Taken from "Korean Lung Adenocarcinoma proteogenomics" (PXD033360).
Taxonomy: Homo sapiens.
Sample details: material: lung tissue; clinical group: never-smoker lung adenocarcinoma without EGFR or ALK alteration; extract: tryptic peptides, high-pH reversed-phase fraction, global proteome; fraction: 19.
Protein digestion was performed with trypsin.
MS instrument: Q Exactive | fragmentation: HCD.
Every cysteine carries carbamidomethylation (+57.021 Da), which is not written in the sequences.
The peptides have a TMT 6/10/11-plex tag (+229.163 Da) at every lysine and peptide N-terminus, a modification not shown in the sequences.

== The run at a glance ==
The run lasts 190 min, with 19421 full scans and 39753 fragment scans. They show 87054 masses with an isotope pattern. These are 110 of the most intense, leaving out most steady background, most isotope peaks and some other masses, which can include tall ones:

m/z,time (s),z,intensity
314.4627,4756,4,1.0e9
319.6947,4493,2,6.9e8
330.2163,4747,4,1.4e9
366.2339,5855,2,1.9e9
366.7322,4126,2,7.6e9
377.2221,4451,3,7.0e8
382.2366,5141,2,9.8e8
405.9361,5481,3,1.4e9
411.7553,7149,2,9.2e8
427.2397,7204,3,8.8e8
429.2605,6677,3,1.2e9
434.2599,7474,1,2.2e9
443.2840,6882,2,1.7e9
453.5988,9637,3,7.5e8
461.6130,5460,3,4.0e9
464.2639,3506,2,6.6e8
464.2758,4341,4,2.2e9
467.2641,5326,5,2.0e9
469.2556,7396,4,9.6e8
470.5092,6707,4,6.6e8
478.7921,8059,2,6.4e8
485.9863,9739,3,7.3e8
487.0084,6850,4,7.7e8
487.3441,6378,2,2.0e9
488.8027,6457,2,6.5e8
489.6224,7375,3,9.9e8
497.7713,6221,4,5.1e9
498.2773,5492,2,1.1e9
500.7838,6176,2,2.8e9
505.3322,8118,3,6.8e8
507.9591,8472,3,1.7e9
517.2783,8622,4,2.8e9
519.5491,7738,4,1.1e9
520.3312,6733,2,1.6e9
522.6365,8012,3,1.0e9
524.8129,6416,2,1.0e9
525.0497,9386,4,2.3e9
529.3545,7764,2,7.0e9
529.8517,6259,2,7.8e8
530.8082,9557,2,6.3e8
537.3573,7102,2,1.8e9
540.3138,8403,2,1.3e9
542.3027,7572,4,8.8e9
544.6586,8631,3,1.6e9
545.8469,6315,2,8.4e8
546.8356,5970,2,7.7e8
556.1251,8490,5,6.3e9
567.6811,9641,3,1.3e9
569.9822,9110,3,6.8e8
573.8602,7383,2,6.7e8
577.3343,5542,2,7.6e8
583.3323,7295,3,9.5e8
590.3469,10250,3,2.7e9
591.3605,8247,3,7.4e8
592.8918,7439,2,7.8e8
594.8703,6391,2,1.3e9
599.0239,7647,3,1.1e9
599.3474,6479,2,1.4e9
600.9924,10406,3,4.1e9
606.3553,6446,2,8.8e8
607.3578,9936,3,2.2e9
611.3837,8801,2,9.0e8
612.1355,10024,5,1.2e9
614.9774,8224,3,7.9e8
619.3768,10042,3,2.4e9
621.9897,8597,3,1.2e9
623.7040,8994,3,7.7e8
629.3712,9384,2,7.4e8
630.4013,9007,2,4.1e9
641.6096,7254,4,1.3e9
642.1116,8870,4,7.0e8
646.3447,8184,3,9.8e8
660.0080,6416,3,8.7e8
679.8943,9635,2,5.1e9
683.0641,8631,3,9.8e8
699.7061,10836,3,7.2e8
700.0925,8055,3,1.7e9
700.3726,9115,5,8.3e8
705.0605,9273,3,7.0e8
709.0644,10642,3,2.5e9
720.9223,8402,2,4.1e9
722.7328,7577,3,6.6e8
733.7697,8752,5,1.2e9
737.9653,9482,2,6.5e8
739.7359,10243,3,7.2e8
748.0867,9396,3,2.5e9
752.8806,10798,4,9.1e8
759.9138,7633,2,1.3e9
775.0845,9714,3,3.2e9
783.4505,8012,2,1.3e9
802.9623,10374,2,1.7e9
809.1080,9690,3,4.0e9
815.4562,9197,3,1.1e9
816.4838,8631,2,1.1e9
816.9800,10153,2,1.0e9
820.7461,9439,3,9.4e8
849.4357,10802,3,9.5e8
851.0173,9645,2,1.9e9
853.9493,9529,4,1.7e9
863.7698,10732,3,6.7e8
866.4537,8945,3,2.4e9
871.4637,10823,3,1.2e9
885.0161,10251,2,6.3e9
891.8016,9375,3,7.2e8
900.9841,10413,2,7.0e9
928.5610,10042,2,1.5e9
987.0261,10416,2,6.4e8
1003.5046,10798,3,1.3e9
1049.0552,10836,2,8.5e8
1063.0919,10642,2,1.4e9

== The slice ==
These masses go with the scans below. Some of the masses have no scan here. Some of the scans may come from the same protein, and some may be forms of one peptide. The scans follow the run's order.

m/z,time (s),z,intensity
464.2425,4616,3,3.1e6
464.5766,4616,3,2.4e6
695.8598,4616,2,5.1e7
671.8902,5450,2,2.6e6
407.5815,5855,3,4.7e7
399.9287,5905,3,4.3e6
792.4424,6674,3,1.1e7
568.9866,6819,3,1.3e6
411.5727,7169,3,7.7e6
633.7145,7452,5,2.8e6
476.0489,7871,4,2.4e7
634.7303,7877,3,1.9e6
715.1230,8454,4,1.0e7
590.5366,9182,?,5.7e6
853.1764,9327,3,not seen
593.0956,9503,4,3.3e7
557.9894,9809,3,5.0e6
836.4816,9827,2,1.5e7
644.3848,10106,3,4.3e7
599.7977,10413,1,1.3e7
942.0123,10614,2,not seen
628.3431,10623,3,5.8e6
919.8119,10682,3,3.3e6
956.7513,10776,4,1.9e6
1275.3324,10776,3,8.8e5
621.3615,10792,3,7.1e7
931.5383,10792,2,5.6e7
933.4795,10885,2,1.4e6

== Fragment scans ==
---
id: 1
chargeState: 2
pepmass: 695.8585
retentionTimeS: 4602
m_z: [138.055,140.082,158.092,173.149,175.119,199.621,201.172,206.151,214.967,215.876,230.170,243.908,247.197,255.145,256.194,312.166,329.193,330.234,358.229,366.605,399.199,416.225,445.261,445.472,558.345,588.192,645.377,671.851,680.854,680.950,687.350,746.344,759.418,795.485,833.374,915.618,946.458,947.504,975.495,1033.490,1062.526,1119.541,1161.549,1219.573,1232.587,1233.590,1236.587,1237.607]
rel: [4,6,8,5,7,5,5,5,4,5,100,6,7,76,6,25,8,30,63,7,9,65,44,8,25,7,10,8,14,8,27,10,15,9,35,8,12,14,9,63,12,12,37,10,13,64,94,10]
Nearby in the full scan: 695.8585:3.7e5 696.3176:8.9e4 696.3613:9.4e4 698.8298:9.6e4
Fragment annotation:
mz,ion
175.119,y1 +R
329.193,y3 +GP
416.225,y4 +S
746.344,y7 +NSE
833.374,y8 +S
946.458,y9 +I
1033.490,y10 +S
358.229,b1 +Q
445.261,b2 +S
558.345,b3 +I
645.377,b4 +S
759.418,b5 +N
975.495,b7 +SE
1062.526,b8 +S
1119.541,b9 +G
158.092,y1-17
255.145,y2-17
312.166,y3-17
399.199,y4-17
330.234,a1
947.504,a7
687.350,precursor-17^2
230.170,tag ion
Proposed sequence: QSISNSESGPR
Match confidence: high, 99%

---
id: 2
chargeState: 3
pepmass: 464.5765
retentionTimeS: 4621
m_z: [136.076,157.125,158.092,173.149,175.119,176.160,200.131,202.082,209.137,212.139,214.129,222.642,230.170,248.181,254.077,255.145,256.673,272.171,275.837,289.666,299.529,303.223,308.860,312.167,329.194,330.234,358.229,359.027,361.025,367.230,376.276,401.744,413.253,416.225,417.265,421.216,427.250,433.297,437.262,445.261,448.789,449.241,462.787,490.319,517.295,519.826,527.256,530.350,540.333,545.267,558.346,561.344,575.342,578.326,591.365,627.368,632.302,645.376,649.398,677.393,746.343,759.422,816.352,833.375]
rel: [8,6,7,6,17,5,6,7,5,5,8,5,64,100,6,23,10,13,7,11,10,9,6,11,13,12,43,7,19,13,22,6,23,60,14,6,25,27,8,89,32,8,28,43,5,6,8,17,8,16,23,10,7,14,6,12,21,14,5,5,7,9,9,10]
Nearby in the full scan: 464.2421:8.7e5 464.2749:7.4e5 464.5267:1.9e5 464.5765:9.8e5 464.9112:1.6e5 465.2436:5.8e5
Fragment annotation:
mz,ion
175.119,y1 +R
272.171,y2 +P
329.194,y3 +G
416.225,y4 +S
545.267,y5 +E
632.302,y6 +S
746.343,y7 +N
833.375,y8 +S
358.229,b1 +Q
445.261,b2 +S
558.346,b3 +I
645.376,b4 +S
759.422,b5 +N
158.092,y1-17
255.145,y2-17
312.167,y3-17
527.256,y5-18
816.352,y8-17
427.250,b2-18
540.333,b3-18
627.368,b4-18
330.234,a1
417.265,a2
530.350,a3
202.082,int. SN
230.170,tag ion
Proposed sequence: QSISNSESGPR as its M+1 isotope
Match confidence: high, 99%

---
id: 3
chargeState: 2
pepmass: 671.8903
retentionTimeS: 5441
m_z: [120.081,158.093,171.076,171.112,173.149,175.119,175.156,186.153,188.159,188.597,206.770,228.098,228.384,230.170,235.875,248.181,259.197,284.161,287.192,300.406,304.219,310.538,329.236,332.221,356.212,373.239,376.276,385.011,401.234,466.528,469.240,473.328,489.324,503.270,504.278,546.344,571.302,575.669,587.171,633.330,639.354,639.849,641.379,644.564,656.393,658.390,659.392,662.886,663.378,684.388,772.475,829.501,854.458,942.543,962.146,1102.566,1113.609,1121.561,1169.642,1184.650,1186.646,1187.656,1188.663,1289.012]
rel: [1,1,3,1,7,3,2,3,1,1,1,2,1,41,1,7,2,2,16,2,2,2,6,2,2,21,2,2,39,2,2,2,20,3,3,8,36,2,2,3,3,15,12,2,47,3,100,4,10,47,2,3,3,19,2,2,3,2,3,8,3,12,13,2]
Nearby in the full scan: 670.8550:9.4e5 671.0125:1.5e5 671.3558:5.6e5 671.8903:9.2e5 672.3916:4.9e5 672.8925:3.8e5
Fragment annotation:
mz,ion
376.276,y1 +K
489.324,y2 +P(+15.99)
546.344,y3 +G
659.392,y4 +P(+15.99)
772.475,y5 +L
829.501,y6 +G
942.543,y7 +P(+15.99)
287.192,b1 +G
401.234,b2 +N
571.302,b4 +P(+15.99)G
684.388,b5 +L
854.458,b7 +P(+15.99)G
641.379,y4-18
259.197,a1
373.239,a2
656.393,a5
662.886,precursor-18^2
663.378,precursor-17^2
171.076,int. P(+15.99)G
171.112,int. GL
228.098,int. NP(+15.99)
284.161,int. P(+15.99)GL
230.170,tag ion
Proposed sequence: GNP(+15.99)GLP(+15.99)GP(+15.99)K
Match confidence: fairly high, 90%

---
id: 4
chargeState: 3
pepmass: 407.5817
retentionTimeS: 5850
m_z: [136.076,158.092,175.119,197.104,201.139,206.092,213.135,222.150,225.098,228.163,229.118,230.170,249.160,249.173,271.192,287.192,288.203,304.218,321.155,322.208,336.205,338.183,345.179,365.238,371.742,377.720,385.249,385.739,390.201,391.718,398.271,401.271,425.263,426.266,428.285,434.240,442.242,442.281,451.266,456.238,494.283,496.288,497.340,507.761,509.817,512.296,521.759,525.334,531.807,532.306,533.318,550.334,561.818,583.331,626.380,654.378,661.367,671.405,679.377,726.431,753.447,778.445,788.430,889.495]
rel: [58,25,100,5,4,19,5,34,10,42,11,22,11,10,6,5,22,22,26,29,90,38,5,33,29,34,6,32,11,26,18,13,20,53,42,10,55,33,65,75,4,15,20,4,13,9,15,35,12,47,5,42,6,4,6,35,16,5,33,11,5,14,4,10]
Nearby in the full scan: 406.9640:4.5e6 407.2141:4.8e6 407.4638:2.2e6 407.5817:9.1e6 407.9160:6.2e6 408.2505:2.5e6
Fragment annotation:
mz,ion
175.119,y1 +R
338.183,y2 +Y
451.266,y3 +L
550.334,y4 +V
679.377,y5 +E
778.445,y6 +V
287.192,b1 +G
222.150,b2^2 +R
671.405,b4 +VE
336.205,b4^2
385.739,b5^2 +V
442.281,b6^2 +L
158.092,y1-17
321.155,y2-17
434.240,y3-17
661.367,y5-18
426.266,b2-17
525.334,b3-17
654.378,b4-17
753.447,b5-17
229.118,int. VE
136.076,immonium Y
230.170,tag ion
Proposed sequence: GRVEVLYR
Match confidence: high, 99%

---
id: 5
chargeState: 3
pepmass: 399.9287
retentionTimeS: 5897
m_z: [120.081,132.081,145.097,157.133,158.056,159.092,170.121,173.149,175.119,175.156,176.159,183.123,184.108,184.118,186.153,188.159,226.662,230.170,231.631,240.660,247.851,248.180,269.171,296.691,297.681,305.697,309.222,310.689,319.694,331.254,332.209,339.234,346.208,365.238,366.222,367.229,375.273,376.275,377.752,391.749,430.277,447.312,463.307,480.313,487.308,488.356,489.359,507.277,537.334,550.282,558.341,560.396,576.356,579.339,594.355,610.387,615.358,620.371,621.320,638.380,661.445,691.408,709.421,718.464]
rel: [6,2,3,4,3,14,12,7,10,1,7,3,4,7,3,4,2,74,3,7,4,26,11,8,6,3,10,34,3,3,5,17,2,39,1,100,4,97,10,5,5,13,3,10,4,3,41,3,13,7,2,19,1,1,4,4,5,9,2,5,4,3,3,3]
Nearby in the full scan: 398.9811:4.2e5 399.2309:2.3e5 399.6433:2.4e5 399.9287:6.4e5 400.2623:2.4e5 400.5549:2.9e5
Fragment annotation:
mz,ion
376.275,y1 +K
489.359,y2 +I
560.396,y3 +A
661.445,y4 +T
718.464,y5 +G
367.229,b1 +H
184.118,b1^2
480.313,b2 +L
240.660,b2^2
537.334,b3 +G
269.171,b3^2
638.380,b4 +T
319.694,b4^2
709.421,b5 +A
620.371,b4-18
310.689,b4-18^2
691.408,b5-18
346.208,b5-18^2
339.234,a1
610.387,a4
230.170,tag ion
Proposed sequence: HLGTAIK
Match confidence: medium, 70%
Alternatives: HLGATIK (very low, 5%)

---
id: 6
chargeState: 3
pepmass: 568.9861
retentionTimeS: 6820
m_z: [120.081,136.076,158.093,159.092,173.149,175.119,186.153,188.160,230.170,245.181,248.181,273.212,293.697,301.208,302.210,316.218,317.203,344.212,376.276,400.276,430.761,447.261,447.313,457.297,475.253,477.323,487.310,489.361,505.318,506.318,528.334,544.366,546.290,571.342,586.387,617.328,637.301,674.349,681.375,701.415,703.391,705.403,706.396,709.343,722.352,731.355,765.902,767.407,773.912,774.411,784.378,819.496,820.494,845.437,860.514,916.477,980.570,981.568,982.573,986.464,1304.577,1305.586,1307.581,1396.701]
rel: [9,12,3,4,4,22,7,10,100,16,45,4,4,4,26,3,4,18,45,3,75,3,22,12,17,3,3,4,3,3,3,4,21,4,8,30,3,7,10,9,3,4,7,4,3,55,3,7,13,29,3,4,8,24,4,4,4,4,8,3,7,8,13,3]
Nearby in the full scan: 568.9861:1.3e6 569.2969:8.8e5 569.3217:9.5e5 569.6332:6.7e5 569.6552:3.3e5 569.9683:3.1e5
Fragment annotation:
mz,ion
376.276,y1 +K
447.313,y2 +A
302.210,y3^2 +R
860.514,y6 +AAD
430.761,y6^2
681.375,y11^2
344.212,b1 +N
475.253,b2 +M
546.290,b3 +A
617.328,b4 +A
845.437,b6 +LD
916.477,b7 +A
586.387,y3-17
293.697,y3-17^2
701.415,y4-17
316.218,a1
447.261,a2
230.170,tag ion
Proposed sequence: NMAALDAADRAK
Match confidence: high, 99%

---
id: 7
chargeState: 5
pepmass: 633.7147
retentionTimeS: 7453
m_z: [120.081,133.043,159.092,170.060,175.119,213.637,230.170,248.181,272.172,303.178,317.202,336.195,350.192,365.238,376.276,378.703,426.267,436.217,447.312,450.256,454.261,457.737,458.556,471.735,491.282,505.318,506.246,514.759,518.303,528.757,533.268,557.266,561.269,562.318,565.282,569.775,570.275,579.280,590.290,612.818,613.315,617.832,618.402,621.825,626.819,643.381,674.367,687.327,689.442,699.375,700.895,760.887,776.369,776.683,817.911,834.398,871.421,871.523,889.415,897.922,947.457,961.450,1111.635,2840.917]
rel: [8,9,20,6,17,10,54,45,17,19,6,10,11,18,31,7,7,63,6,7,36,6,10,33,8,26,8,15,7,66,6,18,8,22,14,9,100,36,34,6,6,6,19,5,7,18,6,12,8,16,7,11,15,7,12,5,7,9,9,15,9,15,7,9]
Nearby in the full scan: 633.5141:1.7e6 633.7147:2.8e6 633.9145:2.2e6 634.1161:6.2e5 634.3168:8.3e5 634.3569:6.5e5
Fragment annotation:
mz,ion
175.119,y1 +R
303.178,y2 +Q
533.268,y4 +TE
590.290,y5 +G
776.369,y6 +W
961.450,y9 +GGA
760.887,y12^2 +SKD
817.911,y13^2 +N
897.922,y14^2 +C
947.457,y15^2 +V
491.282,b2 +FN
562.318,b3 +A
699.375,b4 +H
350.192,b4^2
378.703,b5^2 +G
871.421,b6 +D
436.217,b6^2
471.735,b7^2 +A
528.757,b8^2 +N
579.280,b9^2 +T
889.415,y14-17^2
570.275,b9-18^2
626.819,b10-18^2
674.367,int. NSKD
120.081,immonium F
133.043,immonium C(cam)
159.092,immonium W
230.170,tag ion
Proposed sequence: FNAHGDANTIVCNSKDGGAWGTEQR as its M+1 isotope
Match confidence: high, 99%

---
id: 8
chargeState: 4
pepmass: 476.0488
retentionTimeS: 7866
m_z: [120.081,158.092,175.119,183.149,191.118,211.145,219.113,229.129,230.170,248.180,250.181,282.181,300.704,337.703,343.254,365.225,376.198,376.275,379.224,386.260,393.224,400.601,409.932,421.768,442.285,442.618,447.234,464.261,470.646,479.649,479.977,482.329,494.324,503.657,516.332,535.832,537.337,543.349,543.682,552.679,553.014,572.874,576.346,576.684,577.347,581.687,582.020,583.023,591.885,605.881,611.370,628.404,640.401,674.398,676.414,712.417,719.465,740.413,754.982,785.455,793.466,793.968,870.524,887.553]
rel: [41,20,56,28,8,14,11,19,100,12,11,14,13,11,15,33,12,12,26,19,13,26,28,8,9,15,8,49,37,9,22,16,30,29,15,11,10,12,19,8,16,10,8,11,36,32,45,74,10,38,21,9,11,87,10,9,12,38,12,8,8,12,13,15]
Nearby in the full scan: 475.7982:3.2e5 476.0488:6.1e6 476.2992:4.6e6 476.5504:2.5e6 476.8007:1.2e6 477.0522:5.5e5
Fragment annotation:
mz,ion
175.119,y1 +R
393.224,y3 +FA
464.261,y4 +A
577.347,y5 +I
674.398,y6 +P
337.703,y6^2
516.332,y7^2 +K
572.874,y8^2 +L
343.254,b1 +L
250.181,b2^2 +R
379.224,b4^2 +EE
870.524,b5 +L
409.932,b6^3 +K
442.285,b7^3 +P
719.465,b8^2 +I
479.977,b8^3
754.982,b9^2 +A
503.657,b9^3
552.679,b10^3 +F
158.092,y1-17
229.129,y2-17
376.198,y3-17
447.234,y4-17
482.329,b2-17
611.370,b3-17
740.413,b4-17
605.881,b6-17^2
183.149,int. PI-28
191.118,int. AF-28
211.145,int. PI
219.113,int. AF
282.181,int. PIA
120.081,immonium F
230.170,tag ion
442.618,b7^3 13C
Proposed sequence: LREELKPIAFAR
Match confidence: high, 99%

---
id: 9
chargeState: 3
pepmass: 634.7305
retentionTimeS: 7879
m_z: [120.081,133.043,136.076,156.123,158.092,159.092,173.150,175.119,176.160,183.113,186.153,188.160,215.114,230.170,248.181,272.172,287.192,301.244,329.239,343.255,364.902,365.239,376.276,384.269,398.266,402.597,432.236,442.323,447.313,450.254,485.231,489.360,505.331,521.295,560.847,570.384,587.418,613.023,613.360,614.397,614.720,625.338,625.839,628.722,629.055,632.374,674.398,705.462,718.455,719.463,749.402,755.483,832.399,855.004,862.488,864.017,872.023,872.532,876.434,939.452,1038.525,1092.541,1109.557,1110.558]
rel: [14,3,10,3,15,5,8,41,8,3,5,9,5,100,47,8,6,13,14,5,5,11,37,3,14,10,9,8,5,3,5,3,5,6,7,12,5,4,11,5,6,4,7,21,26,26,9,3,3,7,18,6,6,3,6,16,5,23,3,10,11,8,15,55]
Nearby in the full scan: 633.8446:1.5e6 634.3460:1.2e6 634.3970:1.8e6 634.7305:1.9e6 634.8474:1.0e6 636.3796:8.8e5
Fragment annotation:
mz,ion
175.119,y1 +R
674.398,y6
343.255,b1 +L
614.397,b6^2
719.463,b8^2 +PI
158.092,y1-17
628.722,precursor-17^3
120.081,immonium F
230.170,tag ion
629.055,precursor-17^3 13C
Proposed sequence: LREELKPIAFAR as its M+1 isotope
Match confidence: low, 55%

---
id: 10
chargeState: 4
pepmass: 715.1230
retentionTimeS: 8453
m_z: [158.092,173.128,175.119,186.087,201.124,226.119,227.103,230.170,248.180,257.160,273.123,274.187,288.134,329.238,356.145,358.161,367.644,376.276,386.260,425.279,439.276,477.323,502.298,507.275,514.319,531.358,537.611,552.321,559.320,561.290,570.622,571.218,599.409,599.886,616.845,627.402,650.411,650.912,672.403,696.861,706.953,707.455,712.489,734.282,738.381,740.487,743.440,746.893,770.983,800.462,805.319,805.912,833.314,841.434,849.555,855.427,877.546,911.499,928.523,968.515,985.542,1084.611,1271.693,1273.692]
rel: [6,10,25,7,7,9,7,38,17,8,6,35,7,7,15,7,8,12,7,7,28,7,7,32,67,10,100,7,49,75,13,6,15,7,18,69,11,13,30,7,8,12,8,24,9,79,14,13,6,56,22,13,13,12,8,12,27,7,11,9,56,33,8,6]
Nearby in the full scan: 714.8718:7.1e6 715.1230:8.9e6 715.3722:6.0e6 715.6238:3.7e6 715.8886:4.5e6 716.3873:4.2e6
Fragment annotation:
mz,ion
175.119,y1 +R
274.187,y2 +V
502.298,y4 +VE
559.320,y5 +G
672.403,y6 +L
743.440,y7 +A
800.462,y8 +G
928.523,y9 +Q
985.542,y10 +G
1084.611,y11 +V
329.238,b1 +V
386.260,b2 +G
514.319,b3 +Q
627.402,b4 +I
740.487,b5 +L
877.546,b6 +H
439.276,b6^2
552.321,b8^2 +PE
616.845,b9^2 +E
696.861,b10^2 +C
158.092,y1-17
257.160,y2-17
911.499,y9-17
968.515,y10-17
599.409,a4
712.489,a5
849.555,a6
186.087,int. GQ
227.103,int. PE
356.145,int. PEE
230.170,tag ion
Proposed sequence: VGQILHPEECM(+15.99)YAVGQGALGVEVR
Match confidence: fairly high, 90%

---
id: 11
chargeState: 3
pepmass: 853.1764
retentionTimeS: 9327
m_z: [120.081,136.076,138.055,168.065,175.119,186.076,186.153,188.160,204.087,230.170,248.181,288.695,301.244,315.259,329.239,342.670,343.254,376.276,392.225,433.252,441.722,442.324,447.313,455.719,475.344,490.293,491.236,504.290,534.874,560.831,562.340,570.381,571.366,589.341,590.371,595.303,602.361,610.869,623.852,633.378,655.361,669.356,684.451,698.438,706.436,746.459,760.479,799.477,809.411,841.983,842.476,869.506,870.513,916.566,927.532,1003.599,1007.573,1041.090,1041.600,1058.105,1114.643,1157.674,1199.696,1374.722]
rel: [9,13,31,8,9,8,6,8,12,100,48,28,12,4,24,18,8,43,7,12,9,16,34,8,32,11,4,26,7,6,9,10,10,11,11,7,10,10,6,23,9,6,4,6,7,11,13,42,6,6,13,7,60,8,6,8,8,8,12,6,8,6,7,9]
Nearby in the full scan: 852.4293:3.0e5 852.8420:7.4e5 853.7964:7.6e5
Fragment annotation:
mz,ion
376.276,y1 +K
475.344,y2 +V
590.371,y3 +D
760.479,y5 +GI
329.239,b1 +V
442.324,b2 +I
570.381,b3 +Q
698.438,b4 +Q
869.506,b6 +GN
841.983,b13^2
1041.090,b17^2
301.244,a1
136.076,immonium Y
230.170,tag ion
870.513,b6 13C
1041.600,b17^2 13C
Proposed sequence: VIQQGNRPGLIYNIGIDVK as its M+2 isotope
Match confidence: fairly high, 95%

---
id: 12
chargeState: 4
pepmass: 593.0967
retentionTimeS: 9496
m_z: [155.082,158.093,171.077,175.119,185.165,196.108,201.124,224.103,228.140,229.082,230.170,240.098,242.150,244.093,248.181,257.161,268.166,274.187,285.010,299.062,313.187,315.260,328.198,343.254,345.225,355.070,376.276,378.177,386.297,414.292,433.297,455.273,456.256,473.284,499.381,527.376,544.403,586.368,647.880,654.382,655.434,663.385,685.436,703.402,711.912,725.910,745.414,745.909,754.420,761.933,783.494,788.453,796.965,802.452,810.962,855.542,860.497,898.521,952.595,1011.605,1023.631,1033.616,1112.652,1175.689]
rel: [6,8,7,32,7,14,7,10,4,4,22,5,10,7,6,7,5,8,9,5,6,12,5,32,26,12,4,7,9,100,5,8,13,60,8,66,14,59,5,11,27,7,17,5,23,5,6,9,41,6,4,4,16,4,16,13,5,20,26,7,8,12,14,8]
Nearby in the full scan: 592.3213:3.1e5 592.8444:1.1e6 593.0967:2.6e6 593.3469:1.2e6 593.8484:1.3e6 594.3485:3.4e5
Fragment annotation:
mz,ion
175.119,y1 +R
274.187,y2 +V
345.225,y3 +A
473.284,y4 +Q
586.368,y5 +I
685.436,y6 +V
855.542,y8 +GL
952.595,y9 +P
1023.631,y10 +A
343.254,b1 +L
414.292,b2 +A
527.376,b3 +L
655.434,b4 +Q
783.494,b5 +Q
898.521,b6 +D
1011.605,b7 +L
1112.652,b8 +T
158.093,y1-17
257.161,y2-17
328.198,y3-17
455.273,y4-18
456.256,y4-17
315.260,a1
386.297,a2
499.381,a3
155.082,int. PG
242.150,int. LQ
244.093,int. QD
268.166,int. PGL
313.187,int. ALQ
230.170,tag ion
Proposed sequence: LALQQDLTSM(+15.99)APGLVIQAVR
Match confidence: fairly high, 90%

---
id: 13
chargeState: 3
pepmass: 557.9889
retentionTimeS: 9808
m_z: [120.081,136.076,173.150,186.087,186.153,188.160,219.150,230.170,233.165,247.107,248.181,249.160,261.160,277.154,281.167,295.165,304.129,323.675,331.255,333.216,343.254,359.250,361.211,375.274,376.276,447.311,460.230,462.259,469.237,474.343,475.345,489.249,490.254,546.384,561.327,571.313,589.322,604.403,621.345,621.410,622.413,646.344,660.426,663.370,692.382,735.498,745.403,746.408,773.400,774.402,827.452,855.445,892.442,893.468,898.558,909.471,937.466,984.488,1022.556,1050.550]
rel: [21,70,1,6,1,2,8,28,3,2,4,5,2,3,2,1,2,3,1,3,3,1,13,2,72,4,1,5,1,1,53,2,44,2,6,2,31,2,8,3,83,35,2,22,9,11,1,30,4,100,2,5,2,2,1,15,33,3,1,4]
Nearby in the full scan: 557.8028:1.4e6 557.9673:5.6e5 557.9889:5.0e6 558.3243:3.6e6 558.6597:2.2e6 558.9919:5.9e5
Fragment annotation:
mz,ion
376.276,y1 +K
475.345,y2 +V
622.413,y3 +F
735.498,y4 +I
898.558,y5 +Y
361.211,b1 +M
490.254,b2 +E
589.322,b3 +V
646.344,b4 +G
774.402,b5 +Q
937.466,b6 +Y
1050.550,b7 +I
359.250,y1-17
604.403,y3-18
571.313,b3-18
333.216,a1
462.259,a2
561.327,a3
746.408,a5
909.471,a6
1022.556,a7
186.087,int. GQ
233.165,int. IF-28
249.160,int. YI-28
261.160,int. IF
277.154,int. YI
120.081,immonium F
136.076,immonium Y
230.170,tag ion
Proposed sequence: MEVGQYIFVK
Match confidence: high, 99%

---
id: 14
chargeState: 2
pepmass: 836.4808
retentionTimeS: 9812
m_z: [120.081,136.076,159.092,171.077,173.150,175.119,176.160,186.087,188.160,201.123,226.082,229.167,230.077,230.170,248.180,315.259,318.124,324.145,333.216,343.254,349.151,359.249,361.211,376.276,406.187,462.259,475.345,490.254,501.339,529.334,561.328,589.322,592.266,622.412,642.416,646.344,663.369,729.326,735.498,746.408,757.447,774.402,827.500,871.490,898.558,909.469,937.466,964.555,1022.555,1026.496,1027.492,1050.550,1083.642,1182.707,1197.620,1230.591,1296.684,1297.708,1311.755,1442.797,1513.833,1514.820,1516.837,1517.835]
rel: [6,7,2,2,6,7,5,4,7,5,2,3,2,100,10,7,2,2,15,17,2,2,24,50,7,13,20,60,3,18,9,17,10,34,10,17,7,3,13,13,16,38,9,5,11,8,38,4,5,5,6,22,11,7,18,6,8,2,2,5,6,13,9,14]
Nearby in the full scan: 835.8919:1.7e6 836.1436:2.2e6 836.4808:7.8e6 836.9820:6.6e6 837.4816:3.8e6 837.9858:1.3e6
The same neutral mass as scan 13, in a different charge state and at about the same time. Shared peaks include scan 13's b5, b6, b7, y1, y2, y3, y4 and y5.
Fragment annotation:
mz,ion
376.276,y1 +K
475.345,y2 +V
622.412,y3 +F
735.498,y4 +I
898.558,y5 +Y
1083.642,y7 +GQ
1182.707,y8 +V
1311.755,y9 +E
361.211,b1 +M
490.254,b2 +E
589.322,b3 +V
646.344,b4 +G
774.402,b5 +Q
937.466,b6 +Y
1050.550,b7 +I
1197.620,b8 +F
1296.684,b9 +V
359.249,y1-17
333.216,a1
462.259,a2
561.328,a3
746.408,a5
909.469,a6
1022.555,a7
186.087,int. GQ
349.151,int. GQY
120.081,immonium F
136.076,immonium Y
230.170,tag ion
Proposed sequence: MEVGQYIFVK
Match confidence: high, 99%

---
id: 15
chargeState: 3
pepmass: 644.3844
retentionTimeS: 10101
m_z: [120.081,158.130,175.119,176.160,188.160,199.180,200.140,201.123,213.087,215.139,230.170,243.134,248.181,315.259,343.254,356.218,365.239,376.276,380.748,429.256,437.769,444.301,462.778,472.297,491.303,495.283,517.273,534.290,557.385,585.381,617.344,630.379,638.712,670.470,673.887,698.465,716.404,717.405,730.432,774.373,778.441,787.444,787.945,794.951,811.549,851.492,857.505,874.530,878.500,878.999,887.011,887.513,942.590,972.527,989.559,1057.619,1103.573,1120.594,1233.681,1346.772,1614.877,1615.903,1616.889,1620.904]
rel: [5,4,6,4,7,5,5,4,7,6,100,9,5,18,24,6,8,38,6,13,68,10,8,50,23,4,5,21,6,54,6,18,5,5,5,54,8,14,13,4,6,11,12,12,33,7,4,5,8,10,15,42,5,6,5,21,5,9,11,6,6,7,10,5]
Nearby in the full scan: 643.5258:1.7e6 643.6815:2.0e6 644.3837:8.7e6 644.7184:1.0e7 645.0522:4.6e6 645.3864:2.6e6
Fragment annotation:
mz,ion
376.276,y1 +K
491.303,y2 +D
380.748,y4^2 +LR
874.530,y5 +N
437.769,y5^2
989.559,y6 +D
495.283,y6^2
1120.594,y7 +M
1233.681,y8 +L
617.344,y8^2
1346.772,y9 +L
673.887,y9^2
730.432,y10^2 +L
794.951,y11^2 +E
343.254,b1 +L
472.297,b2 +E
585.381,b3 +L
698.465,b4 +L
811.549,b5 +L
942.590,b6 +M
1057.619,b7 +D
778.441,b11^2
630.379,y3-17
857.505,y5-17
429.256,y5-17^2
972.527,y6-17
1103.573,y7-17
315.259,a1
444.301,a2
557.385,a3
670.470,a4
638.712,precursor-17^3
215.139,int. EL-28
243.134,int. EL
356.218,int. ELL
230.170,tag ion
Proposed sequence: LELLLMDNLRDK
Match confidence: high, 99%

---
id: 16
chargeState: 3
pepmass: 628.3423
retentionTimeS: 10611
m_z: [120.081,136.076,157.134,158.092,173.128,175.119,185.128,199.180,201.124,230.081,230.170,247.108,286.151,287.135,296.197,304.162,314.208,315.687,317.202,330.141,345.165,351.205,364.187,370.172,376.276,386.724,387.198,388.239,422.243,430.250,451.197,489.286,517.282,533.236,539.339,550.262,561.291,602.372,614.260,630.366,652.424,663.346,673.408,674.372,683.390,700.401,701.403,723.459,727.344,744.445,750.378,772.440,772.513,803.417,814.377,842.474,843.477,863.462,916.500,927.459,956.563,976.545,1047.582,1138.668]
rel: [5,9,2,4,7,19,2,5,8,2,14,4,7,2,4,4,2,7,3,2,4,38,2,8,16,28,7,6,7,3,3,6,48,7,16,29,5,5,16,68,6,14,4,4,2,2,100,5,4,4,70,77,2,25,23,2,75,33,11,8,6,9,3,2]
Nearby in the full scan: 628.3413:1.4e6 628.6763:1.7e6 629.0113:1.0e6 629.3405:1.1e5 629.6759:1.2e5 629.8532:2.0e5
Fragment annotation:
mz,ion
175.119,y1 +R
304.162,y2 +E
451.197,y3 +M(+15.99)
614.260,y4 +Y
727.344,y5 +I
814.377,y6 +S
927.459,y7 +L
317.202,b1 +S
388.239,b2 +A
517.282,b3 +E
630.366,b4 +L
701.403,b5 +A
772.440,b6 +A
843.477,b7 +A
956.563,b8 +L
158.092,y1-17
286.151,y2-18
287.135,y2-17
387.198,y3-64
550.262,y4-64
663.346,y5-64
750.378,y6-64
863.462,y7-64
976.545,y8-64
1047.582,y9-64
683.390,b5-18
1138.668,b10-18
489.286,a3
602.372,a4
673.408,a5
744.445,a6
157.134,int. LA-28
173.128,int. LS-28
185.128,int. LA
201.124,int. LS
296.197,int. LLS-18
314.208,int. LLS
364.187,int. SIY
136.076,immonium Y
230.170,tag ion
Proposed sequence: SAELAAALLSIYM(+15.99)ER
Match confidence: high, 99%

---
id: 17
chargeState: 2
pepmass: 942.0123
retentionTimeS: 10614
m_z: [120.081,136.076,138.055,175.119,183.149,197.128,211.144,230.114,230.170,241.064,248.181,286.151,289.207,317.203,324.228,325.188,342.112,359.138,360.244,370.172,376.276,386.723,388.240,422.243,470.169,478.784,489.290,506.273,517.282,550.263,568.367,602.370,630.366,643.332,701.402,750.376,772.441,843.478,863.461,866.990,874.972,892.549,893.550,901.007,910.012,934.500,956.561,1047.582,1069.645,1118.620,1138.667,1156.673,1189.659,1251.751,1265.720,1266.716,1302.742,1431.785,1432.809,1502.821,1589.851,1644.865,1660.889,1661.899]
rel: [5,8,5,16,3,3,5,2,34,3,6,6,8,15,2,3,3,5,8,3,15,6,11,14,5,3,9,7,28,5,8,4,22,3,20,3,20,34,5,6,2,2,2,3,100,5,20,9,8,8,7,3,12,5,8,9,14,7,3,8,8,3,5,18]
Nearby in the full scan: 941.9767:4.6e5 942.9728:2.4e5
The same neutral mass as scan 16, at another charge and at about the same time. Recurring here: that scan's b2, b3, b4, b5, b6, b7, b8 and y1.
Fragment annotation:
mz,ion
175.119,y1 +R
317.203,b1 +S
388.240,b2 +A
517.282,b3 +E
630.366,b4 +L
701.402,b5 +A
772.441,b6 +A
843.478,b7 +A
956.561,b8 +L
1069.645,b9 +L
1156.673,b10 +S
286.151,y2-18
550.263,y4-64
750.376,y6-64
863.461,y7-64
1047.582,y9-64
1118.620,y10-64
1189.659,y11-64
1302.742,y12-64
1431.785,y13-64
1502.821,y14-64
1138.667,b10-18
1251.751,b11-18
289.207,a1
360.244,a2
489.290,a3
602.370,a4
910.012,precursor-64^2
136.076,immonium Y
230.170,tag ion
Proposed sequence: SAELAAALLSIYM(+15.99)ER
Match confidence: high, 99%

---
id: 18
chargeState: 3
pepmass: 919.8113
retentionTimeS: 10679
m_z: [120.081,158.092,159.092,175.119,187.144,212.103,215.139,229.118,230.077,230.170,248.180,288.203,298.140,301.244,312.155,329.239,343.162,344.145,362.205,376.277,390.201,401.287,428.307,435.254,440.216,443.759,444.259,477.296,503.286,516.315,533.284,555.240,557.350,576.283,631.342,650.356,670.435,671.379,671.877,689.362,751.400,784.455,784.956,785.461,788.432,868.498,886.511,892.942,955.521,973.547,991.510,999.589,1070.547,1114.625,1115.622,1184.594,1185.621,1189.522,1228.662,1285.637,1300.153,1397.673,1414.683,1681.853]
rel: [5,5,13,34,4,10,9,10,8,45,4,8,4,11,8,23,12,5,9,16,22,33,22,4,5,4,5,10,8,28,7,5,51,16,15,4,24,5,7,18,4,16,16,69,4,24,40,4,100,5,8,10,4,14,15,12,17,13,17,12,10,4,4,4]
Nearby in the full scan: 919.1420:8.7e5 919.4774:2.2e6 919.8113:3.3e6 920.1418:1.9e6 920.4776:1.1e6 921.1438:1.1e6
Fragment annotation:
mz,ion
175.119,y1 +R
288.203,y2 +L
401.287,y3 +L
516.315,y4 +D
631.342,y5 +D
955.521,y8 +PNL
1070.547,y9 +D
1184.594,y10 +N
1285.637,y11 +T
1414.683,y12 +E
329.239,b1 +V
428.307,b2 +V
557.350,b3 +E
670.435,b4 +L
785.461,b5 +D
886.511,b6 +T
999.589,b7 +L
1114.625,b8 +D
1228.662,b9 +N
158.092,y1-17
868.498,b6-18
301.244,a1
187.144,int. TL-28
212.103,int. PN
215.139,int. TL
229.118,int. VE
230.077,int. DN
343.162,int. LDN
344.145,int. LDD
440.216,int. DPNL
555.240,int. PNLDD
230.170,tag ion
1115.622,b8 13C
Proposed sequence: VVELDTLDNLETNDPNLDDLLR as its M+2 isotope
Match confidence: high, 99%

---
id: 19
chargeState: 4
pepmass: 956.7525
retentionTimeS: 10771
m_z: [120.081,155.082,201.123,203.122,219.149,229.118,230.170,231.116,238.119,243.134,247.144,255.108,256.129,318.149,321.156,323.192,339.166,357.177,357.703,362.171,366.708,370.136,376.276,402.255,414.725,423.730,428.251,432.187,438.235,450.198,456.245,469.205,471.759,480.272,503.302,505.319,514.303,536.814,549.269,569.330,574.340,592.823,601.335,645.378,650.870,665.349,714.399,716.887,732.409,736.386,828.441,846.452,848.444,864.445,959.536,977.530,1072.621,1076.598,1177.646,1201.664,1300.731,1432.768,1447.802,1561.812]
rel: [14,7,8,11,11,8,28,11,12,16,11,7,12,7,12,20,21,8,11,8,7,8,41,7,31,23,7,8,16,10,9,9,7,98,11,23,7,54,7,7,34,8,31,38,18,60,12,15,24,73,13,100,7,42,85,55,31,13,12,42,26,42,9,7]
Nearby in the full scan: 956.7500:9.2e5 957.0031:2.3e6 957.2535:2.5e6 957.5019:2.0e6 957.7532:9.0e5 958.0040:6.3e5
Fragment annotation:
mz,ion
376.276,y1 +K
505.319,y2 +E
665.349,y3 +C
736.386,y4 +A
864.445,y5 +Q
977.530,y6 +L
1076.598,y7 +V
1177.646,y8 +T
1432.768,y11 +PGT
716.887,y11^2
1561.812,y12 +E
402.255,b2 +TA
503.302,b3 +T
574.340,b4 +A
645.378,b5 +A
732.409,b6 +S
846.452,b7 +N
959.536,b8 +L
1072.621,b9 +I
1201.664,b10 +E
1300.731,b11 +V
1447.802,b12 +F
714.399,b6-18
828.441,b7-18
155.082,int. PG
201.123,int. TV
203.122,int. VM-28
219.149,int. VF-28
229.118,int. EV
231.116,int. VM
238.119,int. PGT-18
243.134,int. IE
247.144,int. VF
256.129,int. PGT
318.149,int. SVM
357.177,int. PGTT
362.171,int. FVD
428.251,int. SNLI
456.245,int. PGTTV
569.330,int. PGTTVL
120.081,immonium F
230.170,tag ion
Proposed sequence: TATAASNLIEVFVDGQSVMVEPGTTVLQACEK
Match confidence: high, 99%

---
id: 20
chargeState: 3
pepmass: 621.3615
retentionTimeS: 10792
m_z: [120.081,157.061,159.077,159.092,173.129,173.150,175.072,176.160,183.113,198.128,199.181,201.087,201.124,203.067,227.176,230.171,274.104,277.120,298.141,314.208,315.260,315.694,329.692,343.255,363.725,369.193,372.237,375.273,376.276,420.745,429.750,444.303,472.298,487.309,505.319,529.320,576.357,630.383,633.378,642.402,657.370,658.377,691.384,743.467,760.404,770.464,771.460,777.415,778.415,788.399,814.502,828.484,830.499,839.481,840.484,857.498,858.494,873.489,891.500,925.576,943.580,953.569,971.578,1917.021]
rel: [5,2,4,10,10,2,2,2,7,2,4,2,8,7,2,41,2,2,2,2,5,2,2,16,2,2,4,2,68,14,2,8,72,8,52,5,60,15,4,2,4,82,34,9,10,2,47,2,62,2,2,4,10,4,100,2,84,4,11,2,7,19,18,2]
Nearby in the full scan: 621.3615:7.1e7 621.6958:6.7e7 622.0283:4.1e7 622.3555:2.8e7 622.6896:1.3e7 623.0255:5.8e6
Fragment annotation:
mz,ion
376.276,y1 +K
505.319,y2 +E
576.357,y3 +A
691.384,y4 +D
778.415,y5 +S
891.500,y6 +L
343.255,b1 +L
472.298,b2 +E
658.377,b3 +W
771.460,b4 +L
858.494,b5 +S
971.578,b6 +L
487.309,y2-18
873.489,y6-18
840.484,b5-18
953.569,b6-18
315.260,a1
444.303,a2
630.383,a3
743.467,a4
830.499,a5
943.580,a6
173.129,int. LS-28
175.072,int. SD-28
183.113,int. LS-18
199.181,int. LL-28
201.087,int. AE
201.124,int. LS
203.067,int. SD
227.176,int. LL
274.104,int. SDA
314.208,int. LSL
159.092,immonium W
230.171,tag ion
Proposed sequence: LEWLSLLSDAEK
Match confidence: high, 99%

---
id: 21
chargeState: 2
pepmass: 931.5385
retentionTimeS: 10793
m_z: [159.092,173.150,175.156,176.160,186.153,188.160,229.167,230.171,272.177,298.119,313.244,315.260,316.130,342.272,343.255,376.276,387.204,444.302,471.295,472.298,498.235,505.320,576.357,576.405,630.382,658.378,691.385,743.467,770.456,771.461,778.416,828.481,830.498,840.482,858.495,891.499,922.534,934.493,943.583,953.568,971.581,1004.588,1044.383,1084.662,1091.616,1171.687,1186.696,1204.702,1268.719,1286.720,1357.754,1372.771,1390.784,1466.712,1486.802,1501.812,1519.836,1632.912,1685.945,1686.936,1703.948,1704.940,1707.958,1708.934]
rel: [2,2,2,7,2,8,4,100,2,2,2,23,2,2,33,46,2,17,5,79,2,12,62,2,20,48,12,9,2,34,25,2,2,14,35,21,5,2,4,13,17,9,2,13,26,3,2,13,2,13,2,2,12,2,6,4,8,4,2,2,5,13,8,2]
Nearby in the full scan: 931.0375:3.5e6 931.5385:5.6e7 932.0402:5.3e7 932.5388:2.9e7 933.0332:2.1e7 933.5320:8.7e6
The same neutral mass as scan 20, in a different charge state and at about the same time. The peaks in common include scan 20's b5, b6, y1, y2, y3, y4, y5 and y6.
Fragment annotation:
mz,ion
376.276,y1 +K
505.320,y2 +E
576.357,y3 +A
691.385,y4 +D
778.416,y5 +S
891.499,y6 +L
1004.588,y7 +L
1091.616,y8 +S
1204.702,y9 +L
1390.784,y10 +W
1519.836,y11 +E
343.255,b1 +L
472.298,b2 +E
658.378,b3 +W
771.461,b4 +L
858.495,b5 +S
971.581,b6 +L
1084.662,b7 +L
1171.687,b8 +S
1286.720,b9 +D
1357.754,b10 +A
1486.802,b11 +E
1186.696,y9-18
1372.771,y10-18
1501.812,y11-18
840.482,b5-18
953.568,b6-18
1268.719,b9-18
315.260,a1
444.302,a2
630.382,a3
743.467,a4
830.498,a5
943.583,a6
922.534,precursor-18^2
298.119,int. EW-18
316.130,int. EW
387.204,int. WLS
159.092,immonium W
230.171,tag ion
Proposed sequence: LEWLSLLSDAEK
Match confidence: high, 99%

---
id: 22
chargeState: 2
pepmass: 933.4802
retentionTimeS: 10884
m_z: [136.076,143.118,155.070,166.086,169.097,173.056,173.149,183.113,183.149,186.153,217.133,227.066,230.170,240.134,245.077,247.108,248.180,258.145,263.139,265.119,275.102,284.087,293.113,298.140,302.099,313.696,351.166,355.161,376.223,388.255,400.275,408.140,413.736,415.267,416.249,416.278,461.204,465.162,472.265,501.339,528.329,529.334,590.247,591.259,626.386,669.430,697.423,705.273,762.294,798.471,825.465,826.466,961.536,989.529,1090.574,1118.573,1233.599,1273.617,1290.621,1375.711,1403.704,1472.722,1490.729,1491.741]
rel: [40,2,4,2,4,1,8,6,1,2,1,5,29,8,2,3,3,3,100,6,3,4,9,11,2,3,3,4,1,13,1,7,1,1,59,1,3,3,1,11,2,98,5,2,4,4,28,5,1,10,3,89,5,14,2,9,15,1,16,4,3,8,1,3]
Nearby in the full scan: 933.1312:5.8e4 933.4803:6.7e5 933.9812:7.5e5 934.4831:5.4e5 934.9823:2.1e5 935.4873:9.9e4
Fragment annotation:
mz,ion
166.086,y1 +F
263.139,y2 +P
376.223,y3 +L
416.249,b1 +W
529.334,b2 +L
626.386,b3 +P
697.423,b4 +A
826.466,b5 +E
989.529,b6 +Y
1118.573,b7 +E
1233.599,b8 +D
1290.621,b9 +G
1403.704,b10 +L
1490.729,b11 +S
1472.722,b11-18
388.255,a1
501.339,a2
669.430,a4
798.471,a5
961.536,a6
1090.574,a7
1375.711,a10
169.097,int. PA
173.056,int. DG
227.066,int. ED-18
240.134,int. GLS-18
245.077,int. ED
258.145,int. GLS
265.119,int. EY-28
275.102,int. EY-18
284.087,int. EDG-18
293.113,int. EY
298.140,int. PAE
302.099,int. EDG
408.140,int. YED
461.204,int. PAEY
465.162,int. YEDG
590.247,int. PAEYE
705.273,int. PAEYED
136.076,immonium Y
230.170,tag ion
Proposed sequence: WLPAEYEDGLSLPF
Match confidence: high, 99%

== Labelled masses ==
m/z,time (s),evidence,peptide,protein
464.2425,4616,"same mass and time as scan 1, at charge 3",QSISNSESGPR,CYBB
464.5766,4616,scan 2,QSISNSESGPR as its M+1 isotope,CYBB
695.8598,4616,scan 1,QSISNSESGPR,CYBB
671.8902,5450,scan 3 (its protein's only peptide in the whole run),GNP(+15.99)GLP(+15.99)GP(+15.99)K,COL4A5 (or a close relative) (rests on one peptide)
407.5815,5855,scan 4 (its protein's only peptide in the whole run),GRVEVLYR,DMBT1 (rests on one peptide)
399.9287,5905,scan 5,HLGTAIK (uncertain),-
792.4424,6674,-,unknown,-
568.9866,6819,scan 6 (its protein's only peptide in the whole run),NMAALDAADRAK,CDIPT (rests on one peptide)
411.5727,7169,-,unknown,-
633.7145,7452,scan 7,FNAHGDANTIVCNSKDGGAWGTEQR as its M+1 isotope,LGALS1
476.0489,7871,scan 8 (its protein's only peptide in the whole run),LREELKPIAFAR,DBT (rests on one peptide)
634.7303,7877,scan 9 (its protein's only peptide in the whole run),LREELKPIAFAR as its M+1 isotope (uncertain),"DBT, if the peptide is right (rests on one peptide)"
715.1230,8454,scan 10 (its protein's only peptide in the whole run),VGQILHPEECM(+15.99)YAVGQGALGVEVR,HMBS (rests on one peptide)
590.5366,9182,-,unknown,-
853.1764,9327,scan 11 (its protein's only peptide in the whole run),VIQQGNRPGLIYNIGIDVK as its M+2 isotope,VPS13D (rests on one peptide)
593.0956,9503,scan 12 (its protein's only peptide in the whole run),LALQQDLTSM(+15.99)APGLVIQAVR,ERLIN2 (rests on one peptide)
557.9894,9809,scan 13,MEVGQYIFVK,CYBB
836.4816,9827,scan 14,MEVGQYIFVK,CYBB
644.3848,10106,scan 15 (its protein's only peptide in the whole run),LELLLMDNLRDK,ITGA3 (rests on one peptide)
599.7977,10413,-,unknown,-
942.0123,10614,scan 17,SAELAAALLSIYM(+15.99)ER,ESYT1
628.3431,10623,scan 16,SAELAAALLSIYM(+15.99)ER,ESYT1
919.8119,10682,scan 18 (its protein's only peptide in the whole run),VVELDTLDNLETNDPNLDDLLR as its M+2 isotope,KMT2C (rests on one peptide)
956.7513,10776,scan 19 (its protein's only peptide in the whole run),TATAASNLIEVFVDGQSVMVEPGTTVLQACEK,NDUFS1 (rests on one peptide)
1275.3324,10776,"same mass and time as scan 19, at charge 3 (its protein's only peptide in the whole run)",TATAASNLIEVFVDGQSVMVEPGTTVLQACEK,NDUFS1 (rests on one peptide)
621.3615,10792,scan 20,LEWLSLLSDAEK,ESYT1
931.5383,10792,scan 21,LEWLSLLSDAEK,ESYT1
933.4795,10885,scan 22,WLPAEYEDGLSLPF,EPX (or a close relative)

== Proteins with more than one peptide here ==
- Scans 1, 2, 13 and 14: 2 peptides of NADPH oxidase 2 (CYBB, P04839). These scans cover residues 319-328 and 549-559 of its 570 residues.
- Scans 16, 17, 20 and 21: 2 peptides of Extended synaptotagmin-1 (ESYT1, Q9BSJ8). These scans cover residues 446-457 and 792-806 of its 1104 residues.